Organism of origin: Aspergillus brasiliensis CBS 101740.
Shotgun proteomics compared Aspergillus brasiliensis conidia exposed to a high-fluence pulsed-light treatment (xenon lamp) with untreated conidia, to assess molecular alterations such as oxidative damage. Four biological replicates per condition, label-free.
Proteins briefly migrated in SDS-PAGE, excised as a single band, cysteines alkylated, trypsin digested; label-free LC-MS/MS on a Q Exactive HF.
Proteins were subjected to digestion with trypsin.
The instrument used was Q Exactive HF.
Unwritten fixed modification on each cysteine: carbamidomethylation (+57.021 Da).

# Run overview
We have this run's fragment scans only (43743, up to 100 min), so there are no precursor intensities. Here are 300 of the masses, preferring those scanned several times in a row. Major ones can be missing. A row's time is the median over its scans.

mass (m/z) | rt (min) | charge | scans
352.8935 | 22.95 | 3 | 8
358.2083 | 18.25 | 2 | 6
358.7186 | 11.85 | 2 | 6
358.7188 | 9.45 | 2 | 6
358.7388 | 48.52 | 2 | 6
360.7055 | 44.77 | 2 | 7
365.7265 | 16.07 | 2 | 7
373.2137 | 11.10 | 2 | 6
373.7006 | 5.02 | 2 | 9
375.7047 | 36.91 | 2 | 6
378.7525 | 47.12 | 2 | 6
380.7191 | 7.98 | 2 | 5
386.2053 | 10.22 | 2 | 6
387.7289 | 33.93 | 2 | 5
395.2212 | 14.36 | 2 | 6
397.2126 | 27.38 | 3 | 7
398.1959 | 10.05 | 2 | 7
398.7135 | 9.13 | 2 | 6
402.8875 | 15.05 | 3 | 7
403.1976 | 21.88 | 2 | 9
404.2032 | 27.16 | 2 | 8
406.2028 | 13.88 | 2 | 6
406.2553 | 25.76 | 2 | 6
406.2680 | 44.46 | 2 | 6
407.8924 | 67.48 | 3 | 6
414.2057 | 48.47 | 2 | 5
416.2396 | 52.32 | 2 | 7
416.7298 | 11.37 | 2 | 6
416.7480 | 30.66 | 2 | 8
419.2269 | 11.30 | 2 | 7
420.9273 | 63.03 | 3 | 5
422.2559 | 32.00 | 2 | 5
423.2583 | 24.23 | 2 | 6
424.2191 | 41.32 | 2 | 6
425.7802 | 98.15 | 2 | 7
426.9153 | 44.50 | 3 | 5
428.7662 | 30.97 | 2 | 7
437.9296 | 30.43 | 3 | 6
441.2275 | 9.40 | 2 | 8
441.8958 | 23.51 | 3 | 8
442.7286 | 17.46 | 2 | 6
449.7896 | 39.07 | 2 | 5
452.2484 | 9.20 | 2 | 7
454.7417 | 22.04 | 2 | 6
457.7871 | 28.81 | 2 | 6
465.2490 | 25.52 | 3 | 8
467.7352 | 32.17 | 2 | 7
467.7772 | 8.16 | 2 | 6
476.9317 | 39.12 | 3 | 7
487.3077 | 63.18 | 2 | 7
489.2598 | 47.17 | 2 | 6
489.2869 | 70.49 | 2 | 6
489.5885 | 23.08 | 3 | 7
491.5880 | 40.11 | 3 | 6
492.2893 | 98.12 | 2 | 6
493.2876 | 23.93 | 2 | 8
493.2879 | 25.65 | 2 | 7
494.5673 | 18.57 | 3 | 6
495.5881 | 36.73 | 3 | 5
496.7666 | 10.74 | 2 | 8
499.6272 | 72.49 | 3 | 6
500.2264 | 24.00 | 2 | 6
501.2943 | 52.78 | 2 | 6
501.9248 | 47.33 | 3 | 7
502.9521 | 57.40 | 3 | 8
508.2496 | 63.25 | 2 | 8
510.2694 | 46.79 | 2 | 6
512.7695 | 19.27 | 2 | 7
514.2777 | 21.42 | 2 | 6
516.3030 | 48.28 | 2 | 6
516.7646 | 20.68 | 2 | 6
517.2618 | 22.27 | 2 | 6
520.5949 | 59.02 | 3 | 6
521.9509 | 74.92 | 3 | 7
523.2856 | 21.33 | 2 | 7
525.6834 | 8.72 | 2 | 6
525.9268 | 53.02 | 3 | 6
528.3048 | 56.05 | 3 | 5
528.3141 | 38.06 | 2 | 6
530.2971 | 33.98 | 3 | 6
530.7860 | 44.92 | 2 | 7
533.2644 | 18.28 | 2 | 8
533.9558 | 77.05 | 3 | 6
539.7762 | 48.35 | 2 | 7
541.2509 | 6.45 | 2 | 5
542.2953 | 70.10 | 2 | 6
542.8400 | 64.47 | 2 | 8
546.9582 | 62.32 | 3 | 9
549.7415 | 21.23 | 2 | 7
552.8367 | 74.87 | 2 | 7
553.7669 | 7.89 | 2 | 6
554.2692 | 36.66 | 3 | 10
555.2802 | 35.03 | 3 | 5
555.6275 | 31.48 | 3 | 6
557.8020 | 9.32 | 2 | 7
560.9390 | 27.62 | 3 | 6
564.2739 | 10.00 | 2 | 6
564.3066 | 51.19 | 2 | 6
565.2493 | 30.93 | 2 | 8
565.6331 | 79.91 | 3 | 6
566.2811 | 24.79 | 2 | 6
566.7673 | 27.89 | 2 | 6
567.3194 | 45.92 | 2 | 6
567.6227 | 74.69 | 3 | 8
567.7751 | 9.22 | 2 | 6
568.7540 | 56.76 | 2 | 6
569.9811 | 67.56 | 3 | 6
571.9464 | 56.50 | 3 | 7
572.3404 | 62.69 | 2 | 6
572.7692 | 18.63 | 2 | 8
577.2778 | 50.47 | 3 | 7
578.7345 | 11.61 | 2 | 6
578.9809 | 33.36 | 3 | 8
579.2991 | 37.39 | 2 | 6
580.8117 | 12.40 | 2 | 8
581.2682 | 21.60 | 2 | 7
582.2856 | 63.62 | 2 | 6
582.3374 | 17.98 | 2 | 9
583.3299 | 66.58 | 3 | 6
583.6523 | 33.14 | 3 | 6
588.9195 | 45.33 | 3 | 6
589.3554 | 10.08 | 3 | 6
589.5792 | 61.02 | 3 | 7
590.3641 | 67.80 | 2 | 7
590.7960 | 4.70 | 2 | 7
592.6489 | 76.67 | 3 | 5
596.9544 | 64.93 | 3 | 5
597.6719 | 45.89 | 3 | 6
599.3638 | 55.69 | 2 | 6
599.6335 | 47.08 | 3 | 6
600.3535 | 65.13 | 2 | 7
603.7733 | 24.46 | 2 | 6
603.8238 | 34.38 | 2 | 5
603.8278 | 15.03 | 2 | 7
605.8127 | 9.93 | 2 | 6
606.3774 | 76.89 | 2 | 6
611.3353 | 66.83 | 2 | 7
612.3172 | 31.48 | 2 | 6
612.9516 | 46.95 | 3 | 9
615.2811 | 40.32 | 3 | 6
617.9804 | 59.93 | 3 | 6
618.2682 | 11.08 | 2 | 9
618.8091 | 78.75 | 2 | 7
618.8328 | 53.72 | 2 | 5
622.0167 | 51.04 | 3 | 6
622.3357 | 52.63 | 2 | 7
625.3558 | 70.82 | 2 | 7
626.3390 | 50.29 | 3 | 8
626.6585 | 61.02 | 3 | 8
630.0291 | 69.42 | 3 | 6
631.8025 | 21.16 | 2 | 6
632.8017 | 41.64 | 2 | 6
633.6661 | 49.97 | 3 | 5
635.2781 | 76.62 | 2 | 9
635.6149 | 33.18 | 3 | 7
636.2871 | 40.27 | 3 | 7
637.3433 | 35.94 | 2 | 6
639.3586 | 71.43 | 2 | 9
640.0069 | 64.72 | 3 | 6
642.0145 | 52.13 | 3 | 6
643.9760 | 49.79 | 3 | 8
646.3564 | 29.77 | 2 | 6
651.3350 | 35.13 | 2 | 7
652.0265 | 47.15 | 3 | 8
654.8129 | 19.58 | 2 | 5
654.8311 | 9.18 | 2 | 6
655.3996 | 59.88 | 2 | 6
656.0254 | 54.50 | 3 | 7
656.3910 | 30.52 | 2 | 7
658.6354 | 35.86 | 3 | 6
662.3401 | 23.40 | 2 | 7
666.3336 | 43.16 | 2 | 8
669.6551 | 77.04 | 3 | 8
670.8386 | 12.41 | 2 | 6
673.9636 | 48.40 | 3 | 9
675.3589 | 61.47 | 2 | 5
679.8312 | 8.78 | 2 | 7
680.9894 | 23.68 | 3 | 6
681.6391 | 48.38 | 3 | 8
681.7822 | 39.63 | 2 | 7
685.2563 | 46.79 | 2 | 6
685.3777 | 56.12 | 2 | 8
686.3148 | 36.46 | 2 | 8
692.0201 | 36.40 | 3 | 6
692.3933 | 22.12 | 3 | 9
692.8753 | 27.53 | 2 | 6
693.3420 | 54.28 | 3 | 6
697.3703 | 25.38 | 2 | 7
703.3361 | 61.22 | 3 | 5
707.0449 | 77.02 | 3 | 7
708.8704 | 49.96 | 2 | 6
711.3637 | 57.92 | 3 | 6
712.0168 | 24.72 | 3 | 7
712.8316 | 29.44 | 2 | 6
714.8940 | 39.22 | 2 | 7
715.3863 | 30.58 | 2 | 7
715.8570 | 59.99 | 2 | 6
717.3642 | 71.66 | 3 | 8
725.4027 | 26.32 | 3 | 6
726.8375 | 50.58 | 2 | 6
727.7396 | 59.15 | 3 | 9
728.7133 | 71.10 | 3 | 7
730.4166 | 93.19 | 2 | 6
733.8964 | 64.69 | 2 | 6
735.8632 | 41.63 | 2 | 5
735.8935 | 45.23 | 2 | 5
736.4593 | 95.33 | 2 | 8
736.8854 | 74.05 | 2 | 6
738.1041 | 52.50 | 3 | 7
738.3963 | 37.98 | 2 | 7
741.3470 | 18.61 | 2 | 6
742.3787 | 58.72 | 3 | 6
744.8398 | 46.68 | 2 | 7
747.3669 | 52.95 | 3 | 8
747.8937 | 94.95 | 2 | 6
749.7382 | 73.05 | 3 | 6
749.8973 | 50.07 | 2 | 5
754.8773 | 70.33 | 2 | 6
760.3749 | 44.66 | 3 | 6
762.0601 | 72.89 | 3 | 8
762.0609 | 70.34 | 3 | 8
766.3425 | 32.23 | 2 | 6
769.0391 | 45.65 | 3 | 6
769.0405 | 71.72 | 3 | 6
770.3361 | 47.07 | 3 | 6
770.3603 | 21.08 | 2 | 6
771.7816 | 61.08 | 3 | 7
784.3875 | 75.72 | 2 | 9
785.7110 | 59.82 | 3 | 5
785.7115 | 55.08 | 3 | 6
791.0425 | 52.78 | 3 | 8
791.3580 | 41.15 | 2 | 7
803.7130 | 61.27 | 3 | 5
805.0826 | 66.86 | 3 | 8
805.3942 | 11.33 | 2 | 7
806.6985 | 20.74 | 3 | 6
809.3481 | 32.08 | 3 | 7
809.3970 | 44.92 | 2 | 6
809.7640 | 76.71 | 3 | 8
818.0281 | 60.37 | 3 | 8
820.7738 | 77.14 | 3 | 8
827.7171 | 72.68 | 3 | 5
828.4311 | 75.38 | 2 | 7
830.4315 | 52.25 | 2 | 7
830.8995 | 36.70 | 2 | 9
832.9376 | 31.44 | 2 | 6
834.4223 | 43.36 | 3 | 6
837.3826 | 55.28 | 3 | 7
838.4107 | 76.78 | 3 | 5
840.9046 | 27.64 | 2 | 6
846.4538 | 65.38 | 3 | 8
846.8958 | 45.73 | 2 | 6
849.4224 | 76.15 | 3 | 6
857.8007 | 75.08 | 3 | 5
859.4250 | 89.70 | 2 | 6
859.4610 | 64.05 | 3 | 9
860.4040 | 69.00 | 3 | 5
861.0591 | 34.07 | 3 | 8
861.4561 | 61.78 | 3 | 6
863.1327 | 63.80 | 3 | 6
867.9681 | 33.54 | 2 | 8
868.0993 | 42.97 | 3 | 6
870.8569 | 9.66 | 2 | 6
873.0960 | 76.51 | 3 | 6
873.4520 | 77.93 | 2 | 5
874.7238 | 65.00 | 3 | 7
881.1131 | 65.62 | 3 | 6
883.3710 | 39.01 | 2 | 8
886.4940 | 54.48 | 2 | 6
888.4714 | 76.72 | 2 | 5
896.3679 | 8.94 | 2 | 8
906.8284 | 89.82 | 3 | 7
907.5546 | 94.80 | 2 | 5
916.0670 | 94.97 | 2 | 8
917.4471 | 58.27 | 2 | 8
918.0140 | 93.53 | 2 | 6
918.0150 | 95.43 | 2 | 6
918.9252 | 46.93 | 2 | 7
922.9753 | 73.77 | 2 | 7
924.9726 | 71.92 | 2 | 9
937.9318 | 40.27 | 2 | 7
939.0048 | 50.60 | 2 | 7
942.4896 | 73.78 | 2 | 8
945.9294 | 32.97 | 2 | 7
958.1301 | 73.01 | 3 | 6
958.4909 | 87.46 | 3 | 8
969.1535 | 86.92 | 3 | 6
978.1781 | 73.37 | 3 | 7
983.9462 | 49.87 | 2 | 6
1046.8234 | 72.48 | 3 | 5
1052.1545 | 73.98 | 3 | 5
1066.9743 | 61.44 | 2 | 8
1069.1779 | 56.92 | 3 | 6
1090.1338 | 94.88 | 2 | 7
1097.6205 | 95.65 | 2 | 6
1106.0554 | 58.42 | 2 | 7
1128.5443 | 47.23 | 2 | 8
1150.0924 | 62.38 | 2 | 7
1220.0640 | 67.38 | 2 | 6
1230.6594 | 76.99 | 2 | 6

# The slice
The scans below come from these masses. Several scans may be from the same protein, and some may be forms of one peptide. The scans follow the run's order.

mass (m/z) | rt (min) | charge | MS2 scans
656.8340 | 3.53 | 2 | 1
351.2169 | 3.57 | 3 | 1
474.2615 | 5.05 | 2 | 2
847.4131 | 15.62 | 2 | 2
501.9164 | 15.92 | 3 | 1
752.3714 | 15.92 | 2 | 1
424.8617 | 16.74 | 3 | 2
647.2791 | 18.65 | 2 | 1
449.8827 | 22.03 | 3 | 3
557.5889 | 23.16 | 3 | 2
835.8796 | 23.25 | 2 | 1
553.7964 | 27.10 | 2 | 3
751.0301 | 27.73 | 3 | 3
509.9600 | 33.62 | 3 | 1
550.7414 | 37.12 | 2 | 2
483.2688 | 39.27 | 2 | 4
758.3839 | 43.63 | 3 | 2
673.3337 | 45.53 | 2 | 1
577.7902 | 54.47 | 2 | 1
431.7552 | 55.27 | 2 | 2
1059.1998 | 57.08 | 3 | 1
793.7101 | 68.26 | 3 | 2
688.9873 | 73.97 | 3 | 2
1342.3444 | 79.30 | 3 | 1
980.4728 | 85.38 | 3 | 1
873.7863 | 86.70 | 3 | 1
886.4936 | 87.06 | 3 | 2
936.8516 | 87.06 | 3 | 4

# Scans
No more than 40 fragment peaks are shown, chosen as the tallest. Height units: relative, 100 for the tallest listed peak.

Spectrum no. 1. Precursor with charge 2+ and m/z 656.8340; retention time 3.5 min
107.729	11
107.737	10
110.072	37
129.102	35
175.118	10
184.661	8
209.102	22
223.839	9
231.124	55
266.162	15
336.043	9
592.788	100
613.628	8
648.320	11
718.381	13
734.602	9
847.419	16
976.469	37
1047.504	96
Sequence: KHAEENGASITR, probability 0.99
Ions assigned:
110.072	imm. H
175.118	y1
209.102	internal HA
266.162	b2
592.788	y11^2
648.320	precursor-17^2
718.381	y7
847.419	y8
976.469	y9
1047.504	y10

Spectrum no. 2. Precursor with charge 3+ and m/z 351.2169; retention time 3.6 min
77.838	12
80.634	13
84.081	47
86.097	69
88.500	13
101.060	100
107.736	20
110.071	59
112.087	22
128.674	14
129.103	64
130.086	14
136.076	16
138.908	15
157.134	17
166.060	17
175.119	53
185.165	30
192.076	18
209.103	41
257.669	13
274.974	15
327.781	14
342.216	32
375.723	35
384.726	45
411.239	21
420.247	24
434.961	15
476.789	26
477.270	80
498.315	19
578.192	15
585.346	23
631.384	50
Sequence: VLAHTQVRK, probability 0.98
Ions assigned:
84.081	imm. K-17
86.097	imm. L/I
110.071	imm. H
112.087	imm. R-17
129.103	y1-18
130.086	y1-17
185.165	a2
375.723	y6-18^2
384.726	y6^2
411.239	y7-18^2
420.247	y7^2
476.789	y8^2
631.384	y5

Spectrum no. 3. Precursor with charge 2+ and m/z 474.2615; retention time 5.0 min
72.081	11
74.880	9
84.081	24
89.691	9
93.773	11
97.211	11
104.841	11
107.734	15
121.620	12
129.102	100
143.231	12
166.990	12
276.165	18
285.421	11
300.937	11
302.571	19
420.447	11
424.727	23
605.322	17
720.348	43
Sequence: not identified

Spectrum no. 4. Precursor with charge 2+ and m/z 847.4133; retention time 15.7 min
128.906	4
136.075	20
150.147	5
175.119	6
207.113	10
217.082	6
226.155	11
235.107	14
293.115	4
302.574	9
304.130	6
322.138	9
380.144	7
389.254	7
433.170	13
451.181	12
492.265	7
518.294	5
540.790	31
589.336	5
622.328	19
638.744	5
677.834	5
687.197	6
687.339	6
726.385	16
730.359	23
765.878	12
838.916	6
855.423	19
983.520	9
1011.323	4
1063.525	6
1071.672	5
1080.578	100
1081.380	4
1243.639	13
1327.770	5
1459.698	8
Sequence: YASEYPKEHAELTR, probability 0.99
Ions assigned:
136.075	imm. Y
175.119	y1
207.113	a2
217.082	internal SE
226.155	internal PK
235.107	b2
304.130	b3-18
322.138	b3
380.144	internal SEY
389.254	y3
433.170	b4-18
451.181	b4
492.265	y8^2
518.294	y4
540.790	y9^2
589.336	y5
622.328	y10^2
677.834	y11-18^2
726.385	y6
730.359	y12^2
765.878	y13^2
855.423	y7
983.520	y8
1080.578	y9
1243.639	y10
1459.698	y12

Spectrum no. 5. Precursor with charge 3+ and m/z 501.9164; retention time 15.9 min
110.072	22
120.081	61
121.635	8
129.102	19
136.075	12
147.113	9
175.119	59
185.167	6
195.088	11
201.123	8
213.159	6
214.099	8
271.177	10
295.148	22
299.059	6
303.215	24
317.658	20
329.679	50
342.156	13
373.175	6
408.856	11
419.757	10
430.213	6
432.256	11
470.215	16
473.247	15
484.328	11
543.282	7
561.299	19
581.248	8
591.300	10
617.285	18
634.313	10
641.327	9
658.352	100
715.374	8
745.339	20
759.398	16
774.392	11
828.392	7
Sequence: FGHGAFQTPEEKR, probability 0.99
Ions assigned:
110.072	imm. H
120.081	imm. F
175.119	y1
195.088	internal GH
303.215	y2
329.679	y5^2
342.156	b3
373.175	b7^2
432.256	y3
470.215	b5
543.282	y4-18
561.299	y4
617.285	b6
641.327	y5-17
658.352	y5
745.339	b7
759.398	y6

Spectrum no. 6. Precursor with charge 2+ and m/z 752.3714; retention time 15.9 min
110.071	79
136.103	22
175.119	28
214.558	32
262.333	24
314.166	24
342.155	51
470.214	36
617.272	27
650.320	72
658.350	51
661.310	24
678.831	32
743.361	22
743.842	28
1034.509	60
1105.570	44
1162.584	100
Same neutral mass as scan 5, in a different charge state and at about the same time. Recurring here: scan 5's b3, b5, b6, y1 and y5.
Sequence: FGHGAFQTPEEKR, probability 0.99
Ions assigned:
110.071	imm. H
175.119	y1
314.166	a3
342.155	b3
470.214	b5
617.272	b6
650.320	y11^2
658.350	y5
678.831	y12^2
743.361	precursor-18^2
1034.509	y8
1105.570	y9
1162.584	y10

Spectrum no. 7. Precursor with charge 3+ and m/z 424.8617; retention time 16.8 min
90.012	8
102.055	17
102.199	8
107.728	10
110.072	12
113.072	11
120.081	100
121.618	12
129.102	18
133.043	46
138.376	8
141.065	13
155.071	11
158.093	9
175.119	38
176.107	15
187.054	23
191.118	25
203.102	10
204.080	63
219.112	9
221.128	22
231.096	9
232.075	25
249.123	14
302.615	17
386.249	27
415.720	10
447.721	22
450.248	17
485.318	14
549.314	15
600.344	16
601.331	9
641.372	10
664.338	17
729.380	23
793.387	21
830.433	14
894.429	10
Sequence: CAFTEDVM[Oxidation]KR, probability 0.99
Ions assigned:
102.055	imm. E
120.081	imm. F
133.043	a1
158.093	y1-17
175.119	y1
191.118	internal AF-28
203.102	internal TE-28
204.080	a2
219.112	internal AF
221.128	internal FT-28
231.096	internal TE
232.075	b2
249.123	internal FT
386.249	y3-64
415.720	y7-64^2
447.721	y7^2
450.248	y3
485.318	y4-64
549.314	y4
600.344	y5-64
664.338	y5
793.387	y6
830.433	y7-64
894.429	y7

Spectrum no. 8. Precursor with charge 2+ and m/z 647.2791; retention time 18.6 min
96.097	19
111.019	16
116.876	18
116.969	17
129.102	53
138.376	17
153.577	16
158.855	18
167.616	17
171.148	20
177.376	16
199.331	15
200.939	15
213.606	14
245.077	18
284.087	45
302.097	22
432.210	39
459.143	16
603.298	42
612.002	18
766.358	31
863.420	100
Sequence: EGDEPYGFHSR, probability 0.90
Ions assigned:
245.077	internal DE
284.087	b3-18
302.097	b3
432.210	y7^2
603.298	y5
766.358	y6
863.420	y7

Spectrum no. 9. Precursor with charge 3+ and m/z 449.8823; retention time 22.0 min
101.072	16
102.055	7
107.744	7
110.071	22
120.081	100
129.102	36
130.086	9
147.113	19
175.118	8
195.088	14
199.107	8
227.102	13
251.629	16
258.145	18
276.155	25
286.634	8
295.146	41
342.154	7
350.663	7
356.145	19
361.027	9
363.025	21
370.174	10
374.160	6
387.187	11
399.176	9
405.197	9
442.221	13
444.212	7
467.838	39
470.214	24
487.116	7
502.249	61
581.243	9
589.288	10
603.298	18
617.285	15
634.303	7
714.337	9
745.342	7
Against scan 5, the neutral mass is about 156.10 Da lighter. Shared peaks include that scan's b3, b5, b6 and b7. Shifted by that mass, divided by the ion's charge: scan 5's y2 to 147.113 (y1 here), y3 to 276.155 (y2 here), y4 to 405.197 (y3 here), y5 to 502.249 (y4 here), y5^2 to 251.629 (y4^2 here).
Sequence: FGHGAFQTPEEK, probability 0.99
Ions assigned:
101.072	imm. Q
102.055	imm. E
110.071	imm. H
120.081	imm. F
129.102	y1-18
130.086	y1-17
147.113	y1
195.088	internal GH
199.107	internal TP
227.102	internal PE
251.629	y4^2
258.145	y2-18
276.155	y2
342.154	b3
356.145	internal PEE
387.187	y3-18
399.176	b4
405.197	y3
442.221	a5
444.212	precursor-17^3
470.214	b5
502.249	y4
589.288	a6
603.298	y5
617.285	b6
714.337	y6-17
745.342	b7

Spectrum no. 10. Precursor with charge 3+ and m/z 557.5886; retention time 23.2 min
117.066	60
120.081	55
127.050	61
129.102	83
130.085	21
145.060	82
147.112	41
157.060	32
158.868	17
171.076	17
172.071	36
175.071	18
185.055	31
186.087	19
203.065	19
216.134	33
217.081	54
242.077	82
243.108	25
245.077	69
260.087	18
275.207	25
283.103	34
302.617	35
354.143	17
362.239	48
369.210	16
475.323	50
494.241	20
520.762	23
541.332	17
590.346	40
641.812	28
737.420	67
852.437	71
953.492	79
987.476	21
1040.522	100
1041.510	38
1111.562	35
Sequence: GSDEGNASTDFDISKK, probability 0.99
Ions assigned:
117.066	a2
120.081	imm. F
127.050	b2-18
129.102	y1-18
130.085	y1-17
145.060	b2
147.112	y1
172.071	internal GN
175.071	internal SD-28
185.055	internal SD-18
186.087	internal NA
203.065	internal SD
216.134	internal SK
217.081	internal TD
242.077	b3-18
243.108	internal GNA
245.077	internal DE
260.087	b3
275.207	y2
362.239	y3
369.210	y6^2
475.323	y4
520.762	y9^2
590.346	y5
641.812	y12^2
737.420	y6
852.437	y7
953.492	y8
1040.522	y9
1111.562	y10

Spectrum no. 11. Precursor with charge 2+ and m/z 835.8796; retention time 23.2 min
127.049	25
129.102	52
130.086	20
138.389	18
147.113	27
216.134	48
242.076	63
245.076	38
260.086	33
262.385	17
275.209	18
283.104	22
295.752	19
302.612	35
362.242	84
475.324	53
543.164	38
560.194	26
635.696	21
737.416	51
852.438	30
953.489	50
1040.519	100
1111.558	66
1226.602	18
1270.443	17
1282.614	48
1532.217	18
Same neutral mass as scan 10, in a different charge state and at about the same time. Shared peaks include that scan's y2, y3, y4, y6, y7, y8, y9 and y10.
Sequence: GSDEGNASTDFDISKK, probability 0.99
Ions assigned:
127.049	b2-18
129.102	y1-18
130.086	y1-17
147.113	y1
216.134	internal SK
242.076	b3-18
245.076	internal DE
260.086	b3
275.209	y2
362.242	y3
475.324	y4
543.164	b6-17
560.194	b6
737.416	y6
852.438	y7
953.489	y8
1040.519	y9
1111.558	y10
1282.614	y12

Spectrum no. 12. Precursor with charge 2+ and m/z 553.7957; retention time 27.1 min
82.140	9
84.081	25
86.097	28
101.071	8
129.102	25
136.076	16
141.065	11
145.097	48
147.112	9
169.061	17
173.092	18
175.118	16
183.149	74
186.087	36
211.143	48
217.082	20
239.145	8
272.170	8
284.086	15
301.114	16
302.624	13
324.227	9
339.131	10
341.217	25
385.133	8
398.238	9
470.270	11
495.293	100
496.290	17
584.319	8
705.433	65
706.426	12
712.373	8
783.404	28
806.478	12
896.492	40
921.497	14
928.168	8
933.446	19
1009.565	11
Sequence: ANDTPLPGPPK, probability 0.99
Ions assigned:
84.081	imm. K-17
86.097	imm. L/I
129.102	y1-18
147.112	y1
169.061	b2-17
183.149	internal PL-28
186.087	b2
211.143	internal PL
217.082	internal DT
284.086	b3-17
301.114	b3
341.217	y3
385.133	b4-17
398.238	y4
495.293	y5
705.433	y7
806.478	y8
921.497	y9

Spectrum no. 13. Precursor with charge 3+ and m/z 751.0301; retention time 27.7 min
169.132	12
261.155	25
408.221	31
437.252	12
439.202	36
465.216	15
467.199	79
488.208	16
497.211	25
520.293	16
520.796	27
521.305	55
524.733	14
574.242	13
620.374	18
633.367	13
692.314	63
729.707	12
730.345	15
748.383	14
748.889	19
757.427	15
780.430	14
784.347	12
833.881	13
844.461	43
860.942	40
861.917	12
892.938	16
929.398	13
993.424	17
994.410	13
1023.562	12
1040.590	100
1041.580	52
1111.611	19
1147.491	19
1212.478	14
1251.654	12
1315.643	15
Sequence: ANSGHPGAPM[Oxidation]GM[Oxidation]APVSHVLFNK, probability 0.99
Ions assigned:
261.155	y2
408.221	y3
437.252	internal SHVL
439.202	a5
467.199	b5
488.208	b11-18^2
497.211	b11^2
520.796	y9^2
521.305	y4
620.374	y5
633.367	internal PVSHVL
692.314	b8
757.427	y6
844.461	y7
860.942	y17-64^2
892.938	y17^2
993.424	b11
1023.562	y9-17
1040.590	y9
1111.611	y10
1147.491	b13-64

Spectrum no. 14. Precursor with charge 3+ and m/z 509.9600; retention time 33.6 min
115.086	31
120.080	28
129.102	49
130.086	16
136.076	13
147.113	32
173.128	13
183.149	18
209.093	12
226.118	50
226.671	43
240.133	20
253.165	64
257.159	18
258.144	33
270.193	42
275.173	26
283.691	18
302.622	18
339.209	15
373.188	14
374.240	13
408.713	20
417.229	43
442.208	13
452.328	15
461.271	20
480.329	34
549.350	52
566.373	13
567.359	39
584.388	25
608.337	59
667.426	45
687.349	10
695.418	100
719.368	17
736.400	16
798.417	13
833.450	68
Sequence: LRPLSQPQFSVQK, probability 0.99
Ions assigned:
120.080	imm. F
129.102	y1-18
130.086	y1-17
147.113	y1
226.118	internal QP
253.165	b2-17
257.159	y2-18
258.144	y2-17
270.193	b2
275.173	y2
339.209	b6-18^2
373.188	internal PQF
374.240	y3
408.713	y7-17^2
417.229	y7^2
461.271	y4
480.329	b4
549.350	b5-18
567.359	b5
608.337	y5
667.426	a6
687.349	internal PQFSVQ
695.418	b6
719.368	y6-17
736.400	y6
833.450	y7

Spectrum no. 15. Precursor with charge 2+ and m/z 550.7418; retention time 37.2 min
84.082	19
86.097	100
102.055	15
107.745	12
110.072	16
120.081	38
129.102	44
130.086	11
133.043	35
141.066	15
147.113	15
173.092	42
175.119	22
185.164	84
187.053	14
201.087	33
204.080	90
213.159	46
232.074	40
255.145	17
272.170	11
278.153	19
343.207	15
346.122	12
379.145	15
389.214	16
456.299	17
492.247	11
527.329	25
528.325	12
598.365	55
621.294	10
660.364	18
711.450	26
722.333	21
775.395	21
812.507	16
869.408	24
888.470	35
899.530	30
Compared with scan 7, the neutral mass is about 172.09 Da lighter. Shared peaks include that scan's b2. Shifted by that mass: that scan's y3 to 278.153 (y2 here), y5 to 492.247 (y4 here), y6 to 621.294 (y5 here), y7 to 722.333 (y6 here).
Sequence: CAFTEDVMK, probability 0.99
Ions assigned:
84.082	imm. K-17
102.055	imm. E
120.081	imm. F
129.102	y1-18
130.086	y1-17
133.043	a1
147.113	y1
204.080	a2
232.074	b2
278.153	y2
346.122	internal TED
379.145	b3
492.247	y4
621.294	y5
722.333	y6
869.408	y7

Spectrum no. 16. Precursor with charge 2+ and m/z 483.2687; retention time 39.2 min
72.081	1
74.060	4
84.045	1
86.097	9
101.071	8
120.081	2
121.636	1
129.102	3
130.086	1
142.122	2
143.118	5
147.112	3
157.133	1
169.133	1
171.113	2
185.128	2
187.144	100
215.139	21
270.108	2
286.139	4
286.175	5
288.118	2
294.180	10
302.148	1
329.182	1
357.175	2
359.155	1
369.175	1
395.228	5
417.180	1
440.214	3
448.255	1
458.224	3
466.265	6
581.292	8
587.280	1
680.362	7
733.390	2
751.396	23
Sequence: TLAVDATFK, probability 0.99
Ions assigned:
72.081	imm. V
74.060	a1
86.097	imm. L/I
120.081	imm. F
129.102	y1-18
130.086	y1-17
143.118	internal AV-28
147.112	y1
157.133	internal LA-28
171.113	internal AV
185.128	internal LA
187.144	a2
215.139	b2
270.108	internal DAT-18
286.139	internal AVD
286.175	b3
288.118	internal DAT
294.180	y2
357.175	internal AVDA
395.228	y3
448.255	y4-18
466.265	y4
581.292	y5
680.362	y6
733.390	y7-18
751.396	y7

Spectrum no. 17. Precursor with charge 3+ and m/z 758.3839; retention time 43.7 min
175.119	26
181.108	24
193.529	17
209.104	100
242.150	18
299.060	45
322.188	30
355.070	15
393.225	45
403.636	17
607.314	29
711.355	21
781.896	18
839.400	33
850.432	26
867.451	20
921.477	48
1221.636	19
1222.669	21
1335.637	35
Sequence: AHLM[Oxidation]EIQVNGGSVADKVDFAR, probability 0.99
Ions assigned:
175.119	y1
181.108	a2
209.104	b2
242.150	internal IQ
322.188	b3
393.225	y3
607.314	y5
711.355	b6
781.896	y15^2
839.400	b7
850.432	y7
921.477	y8
1221.636	y12
1335.637	b13-17

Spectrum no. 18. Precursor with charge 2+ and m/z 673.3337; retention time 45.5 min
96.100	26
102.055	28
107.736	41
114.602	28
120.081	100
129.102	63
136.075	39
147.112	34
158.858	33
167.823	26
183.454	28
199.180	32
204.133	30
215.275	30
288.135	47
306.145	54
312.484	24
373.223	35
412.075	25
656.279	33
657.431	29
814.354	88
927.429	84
Sequence: FGTILASSSYDGK, probability 0.99
Ions assigned:
120.081	imm. F
129.102	y1-18
136.075	imm. Y
147.112	y1
204.133	y2
288.135	b3-18
306.145	b3
656.279	y6
814.354	y8
927.429	y9

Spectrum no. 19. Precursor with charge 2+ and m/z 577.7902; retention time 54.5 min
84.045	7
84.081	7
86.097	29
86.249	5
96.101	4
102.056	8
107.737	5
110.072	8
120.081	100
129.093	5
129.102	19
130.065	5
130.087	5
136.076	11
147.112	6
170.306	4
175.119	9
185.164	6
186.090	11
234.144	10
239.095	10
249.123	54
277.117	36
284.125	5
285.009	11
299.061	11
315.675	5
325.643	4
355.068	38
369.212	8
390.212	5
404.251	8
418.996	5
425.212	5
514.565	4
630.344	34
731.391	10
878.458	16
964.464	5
Sequence: FEFTPEGISK, probability 0.99
Ions assigned:
84.045	imm. E-18
84.081	imm. K-17
86.097	imm. L/I
102.056	imm. E
120.081	imm. F
129.102	y1-18
130.087	y1-17
147.112	y1
234.144	y2
249.123	a2
277.117	b2
284.125	internal PEG
315.675	y6^2
404.251	y4
630.344	y6
731.391	y7
878.458	y8

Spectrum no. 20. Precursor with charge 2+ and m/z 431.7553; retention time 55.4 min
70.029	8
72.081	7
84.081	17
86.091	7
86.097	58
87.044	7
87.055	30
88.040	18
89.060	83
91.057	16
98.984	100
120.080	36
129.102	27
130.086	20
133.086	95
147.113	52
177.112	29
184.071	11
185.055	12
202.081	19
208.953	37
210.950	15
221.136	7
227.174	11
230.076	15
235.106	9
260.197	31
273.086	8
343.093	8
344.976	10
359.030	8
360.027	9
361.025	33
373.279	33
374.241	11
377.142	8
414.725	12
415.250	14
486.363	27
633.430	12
Sequence: NDFILLK, probability 0.99
Ions assigned:
84.081	imm. K-17
86.097	imm. L/I
87.055	a1
88.040	imm. D
120.080	imm. F
129.102	y1-18
130.086	y1-17
147.113	y1
202.081	a2
230.076	b2
260.197	y2
373.279	y3
374.241	internal FIL
377.142	b3
486.363	y4
633.430	y5

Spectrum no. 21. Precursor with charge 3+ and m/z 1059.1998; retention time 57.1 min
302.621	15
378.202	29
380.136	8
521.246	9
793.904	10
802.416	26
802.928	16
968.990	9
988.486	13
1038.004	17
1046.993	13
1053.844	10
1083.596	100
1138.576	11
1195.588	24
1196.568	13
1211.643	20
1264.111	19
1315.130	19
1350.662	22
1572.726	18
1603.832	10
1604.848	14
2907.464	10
Sequence: TIYVATHDSIGLGEDGPTHQPIETLAHFR, probability 0.90
Ions assigned:
378.202	b3
793.904	y14-17^2
802.416	y14^2
988.486	b9
1038.004	y19^2
1046.993	b20^2
1083.596	y9
1195.588	y22^2
1211.643	y10
1264.111	y23^2
1315.130	b25-17^2
1350.662	b26-17^2
1572.726	b15
1603.832	y14
1604.848	y14+i

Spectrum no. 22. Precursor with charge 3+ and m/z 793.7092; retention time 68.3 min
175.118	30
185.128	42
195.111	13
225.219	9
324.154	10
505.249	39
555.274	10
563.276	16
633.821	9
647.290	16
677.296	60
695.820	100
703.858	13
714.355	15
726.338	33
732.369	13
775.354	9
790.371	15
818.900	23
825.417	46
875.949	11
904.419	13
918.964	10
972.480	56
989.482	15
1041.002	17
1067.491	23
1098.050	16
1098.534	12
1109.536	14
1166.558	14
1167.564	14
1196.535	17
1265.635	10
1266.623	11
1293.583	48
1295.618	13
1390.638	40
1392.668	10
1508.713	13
Sequence: WKNAVDFQPPEYNIGDWSGR, probability 0.99
Ions assigned:
175.118	y1
195.111	internal PP
324.154	internal PPE
505.249	y4
647.290	y11^2
677.296	y6
695.820	y12^2
714.355	b6
790.371	y7
904.419	y8
989.482	b8
1067.491	y9
1166.558	b10-17
1167.564	b10-17+i
1196.535	y10
1293.583	y11
1295.618	b11-17
1390.638	y12
Further peaks fit a co-eluting peptide: ALIDESIKQDVGHFVYSSVDR/3 at m/z 793.40, with b2 185.128, y5 563.276, y6 726.338, y8 972.480, y9 1109.536, y13 1508.713

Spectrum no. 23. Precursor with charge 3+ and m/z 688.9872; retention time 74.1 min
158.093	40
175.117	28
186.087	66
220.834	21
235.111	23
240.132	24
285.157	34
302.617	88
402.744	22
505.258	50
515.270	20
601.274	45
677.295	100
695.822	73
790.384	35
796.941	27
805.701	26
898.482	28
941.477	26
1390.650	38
Relative to scan 22, the neutral mass is about 314.17 Da lighter. Shared peaks include that scan's y1, y4, y6, y7, y12 and y12^2.
Sequence: NAVDFQPPEYNIGDWSGR, probability 0.90
Ions assigned:
158.093	a2
175.117	y1
186.087	b2
285.157	b3
505.258	y4
677.295	y6
695.822	y12^2
790.384	y7
1390.650	y12

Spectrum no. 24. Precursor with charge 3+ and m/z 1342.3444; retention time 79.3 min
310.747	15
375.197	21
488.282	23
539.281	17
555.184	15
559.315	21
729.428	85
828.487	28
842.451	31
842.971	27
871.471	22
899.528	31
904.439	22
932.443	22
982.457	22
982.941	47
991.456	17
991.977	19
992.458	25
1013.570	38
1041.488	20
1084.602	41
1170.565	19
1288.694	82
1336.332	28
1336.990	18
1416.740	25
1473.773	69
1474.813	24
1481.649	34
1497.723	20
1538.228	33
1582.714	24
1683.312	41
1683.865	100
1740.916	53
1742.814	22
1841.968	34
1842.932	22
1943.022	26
Sequence: QLDSITPGHPEAHDTPGVEVTTGPLGQGFANAVGLAIAER at M+2, probability 0.90
Ions assigned:
375.197	y3
488.282	y4
539.281	b5-18
559.315	y5
729.428	y7
828.487	y8
842.451	y17^2
899.528	y9
932.443	b9-17
982.457	b19-18^2
982.941	b19-17^2
991.456	b19^2
1013.570	y10
1084.602	y11
1170.565	b23^2
1288.694	y13
1416.740	y14
1473.773	y15
1481.649	b14-17
1582.714	b15-17
1683.312	y34^2
1740.916	y18
1841.968	y19
1943.022	y20

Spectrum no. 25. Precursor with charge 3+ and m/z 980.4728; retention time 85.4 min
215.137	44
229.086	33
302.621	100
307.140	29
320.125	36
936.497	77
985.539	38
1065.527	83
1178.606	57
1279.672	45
Sequence: IWTSDASNPGQWTSQTLEFDTVLWR at M+1, probability 0.60; or another sequence or form, probability 0.40
Ions assigned:
936.497	y7
1065.527	y8
1178.606	y9
1279.672	y10

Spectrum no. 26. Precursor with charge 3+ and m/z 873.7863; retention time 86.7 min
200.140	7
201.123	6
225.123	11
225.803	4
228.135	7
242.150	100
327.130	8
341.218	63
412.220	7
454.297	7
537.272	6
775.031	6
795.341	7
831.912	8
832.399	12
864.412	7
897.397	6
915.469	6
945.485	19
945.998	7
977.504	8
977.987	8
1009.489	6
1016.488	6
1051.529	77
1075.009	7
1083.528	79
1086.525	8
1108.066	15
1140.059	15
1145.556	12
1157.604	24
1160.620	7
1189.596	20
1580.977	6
Sequence: LQVLPDNIPVLSVEALTTM[Oxidation]GWER + a sodium ion in place of a proton (+21.982 Da) (site open), probability 0.35; or another sequence or form, probability 0.65
Ions assigned:
200.140	internal QV-28
201.123	internal LS
225.123	b2-17
228.135	internal QV
242.150	b2
327.130	internal PDN
341.218	b3
454.297	b4
795.341	y6
945.485	y17-64^2
977.504	y17^2
1009.489	y8
1051.529	y19-64^2
1075.009	y19-17^2
1083.528	y19^2
1108.066	y20-64^2
1140.059	y20^2
1157.604	y21-64^2
1189.596	y21^2

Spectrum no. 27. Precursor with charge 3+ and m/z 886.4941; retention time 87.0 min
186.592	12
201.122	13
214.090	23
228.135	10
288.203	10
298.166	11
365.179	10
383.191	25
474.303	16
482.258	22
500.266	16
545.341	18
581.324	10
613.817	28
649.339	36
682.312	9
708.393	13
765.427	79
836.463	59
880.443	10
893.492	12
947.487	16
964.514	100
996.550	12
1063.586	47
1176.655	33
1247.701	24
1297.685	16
Sequence: EVATVVQGNTNIALALVQAGYASVIR, probability 0.90
Ions assigned:
201.122	a2
228.135	internal VQ
288.203	y2
383.191	b4-18
474.303	y4
482.258	b5-18
500.266	b5
545.341	y5
581.324	b6-18
708.393	y6
765.427	y7
836.463	y8
880.443	b9-18
947.487	y9-17
964.514	y9
1063.586	y10
1176.655	y11
1247.701	y12
1297.685	b13

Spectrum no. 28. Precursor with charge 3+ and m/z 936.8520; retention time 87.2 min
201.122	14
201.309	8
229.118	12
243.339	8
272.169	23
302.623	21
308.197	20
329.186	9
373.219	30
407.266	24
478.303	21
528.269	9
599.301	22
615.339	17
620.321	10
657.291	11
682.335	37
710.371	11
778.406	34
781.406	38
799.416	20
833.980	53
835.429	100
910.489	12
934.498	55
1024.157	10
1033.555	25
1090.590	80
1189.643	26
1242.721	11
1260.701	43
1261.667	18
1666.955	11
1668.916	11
Sequence: EVVEAATVIETPPLVAVGVVGYIETPR, probability 0.99
Ions assigned:
201.122	a2
229.118	b2
272.169	y2
308.197	internal PPL
373.219	y3
407.266	internal PPLV
478.303	internal PPLVA
528.269	b5
599.301	b6
615.339	y5
682.335	b7-18
778.406	y6
781.406	b8-18
799.416	b8
833.980	y16^2
835.429	y7
934.498	y8
1033.555	y9
1090.590	y10
1189.643	y11
1260.701	y12
1666.955	y16

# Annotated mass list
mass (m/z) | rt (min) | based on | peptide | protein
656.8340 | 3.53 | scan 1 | KHAEENGASITR | Large ribosomal subunit protein uL3 (A0A1L9UXM0)
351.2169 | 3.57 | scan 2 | VLAHTQVRK | Large ribosomal subunit protein uL3 (A0A1L9UXM0)
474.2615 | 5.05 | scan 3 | no label | -
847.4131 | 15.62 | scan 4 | YASEYPKEHAELTR | Transketolase (A0A1L9UPI5)
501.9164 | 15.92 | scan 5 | FGHGAFQTPEEKR | Large ribosomal subunit protein uL3 (A0A1L9UXM0)
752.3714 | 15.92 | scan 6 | FGHGAFQTPEEKR | Large ribosomal subunit protein uL3 (A0A1L9UXM0)
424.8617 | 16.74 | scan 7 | CAFTEDVM[Oxidation]KR | Transketolase (A0A1L9UPI5)
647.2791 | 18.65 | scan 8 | EGDEPYGFHSR | Probable endonuclease LCL3 (A0A1L9ULF2)
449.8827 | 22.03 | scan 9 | FGHGAFQTPEEK | Large ribosomal subunit protein uL3 (A0A1L9UXM0)
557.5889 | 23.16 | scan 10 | GSDEGNASTDFDISKK | Large ribosomal subunit protein uL3 (A0A1L9UXM0)
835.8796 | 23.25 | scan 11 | GSDEGNASTDFDISKK | Large ribosomal subunit protein uL3 (A0A1L9UXM0)
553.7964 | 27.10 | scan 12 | ANDTPLPGPPK | Probable endonuclease LCL3 (A0A1L9ULF2)
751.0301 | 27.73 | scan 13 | ANSGHPGAPM[Oxidation]GM[Oxidation]APVSHVLFNK | Transketolase (A0A1L9UPI5)
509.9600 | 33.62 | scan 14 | LRPLSQPQFSVQK | Probable endonuclease LCL3 (A0A1L9ULF2)
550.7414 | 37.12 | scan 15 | CAFTEDVMK | Transketolase (A0A1L9UPI5)
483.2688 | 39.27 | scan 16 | TLAVDATFK | Transketolase (A0A1L9UPI5)
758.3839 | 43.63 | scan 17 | AHLM[Oxidation]EIQVNGGSVADKVDFAR | Large ribosomal subunit protein uL3 (A0A1L9UXM0)
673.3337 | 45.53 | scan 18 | FGTILASSSYDGK | Protein transport protein SEC13 (A0A1L9UIG1)
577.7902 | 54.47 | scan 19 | FEFTPEGISK | Transketolase (A0A1L9UPI5)
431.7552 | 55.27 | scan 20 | NDFILLK | Large ribosomal subunit protein uL3 (A0A1L9UXM0)
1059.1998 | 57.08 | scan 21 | TIYVATHDSIGLGEDGPTHQPIETLAHFR | Transketolase (A0A1L9UPI5)
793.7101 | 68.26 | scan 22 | WKNAVDFQPPEYNIGDWSGR | Transketolase (A0A1L9UPI5)
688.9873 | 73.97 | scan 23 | NAVDFQPPEYNIGDWSGR | Transketolase (A0A1L9UPI5)
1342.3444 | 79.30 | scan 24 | QLDSITPGHPEAHDTPGVEVTTGPLGQGFANAVGLAIAER at M+2 | Transketolase (A0A1L9UPI5)
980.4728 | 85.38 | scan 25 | IWTSDASNPGQWTSQTLEFDTVLWR at M+1 (uncertain) | Protein transport protein SEC13 (A0A1L9UIG1), if the peptide is right
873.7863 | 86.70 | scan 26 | LQVLPDNIPVLSVEALTTM[Oxidation]GWER plus a sodium ion in place of a proton (+21.982 Da), site not determined (only a guess) | Transketolase (A0A1L9UPI5), if the peptide is right
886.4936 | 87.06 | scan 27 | EVATVVQGNTNIALALVQAGYASVIR | Probable endonuclease LCL3 (A0A1L9ULF2)
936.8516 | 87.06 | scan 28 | EVVEAATVIETPPLVAVGVVGYIETPR | Large ribosomal subunit protein uL3 (A0A1L9UXM0)

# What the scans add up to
- Scans 1, 2, 5, 6, 9, 10, 11, 17, 20 and 28: 8 peptides of Large ribosomal subunit protein uL3 (ASPBRDRAFT_192519, A0A1L9UXM0). These scans cover residues 96-122, 161-172, 186-194, 202-222, 314-329, 345-351 and 391-403 of its 417 residues.
- Scans 4, 7, 13, 15, 16, 19, 21, 22, 23 and 24: 10 peptides of Transketolase (ASPBRDRAFT_194499, A0A1L9UPI5). These scans cover residues 16-46, 95-134, 198-207, 319-332, 391-410, 462-490 and 649-658 of its 684 residues. Scan 26 may belong here too.
- Scans 8, 12, 14 and 27: 4 peptides of Probable endonuclease LCL3 (ASPBRDRAFT_124683, A0A1L9ULF2). These scans cover residues 43-53, 399-424, 692-702 and 750-762 of its 883 residues.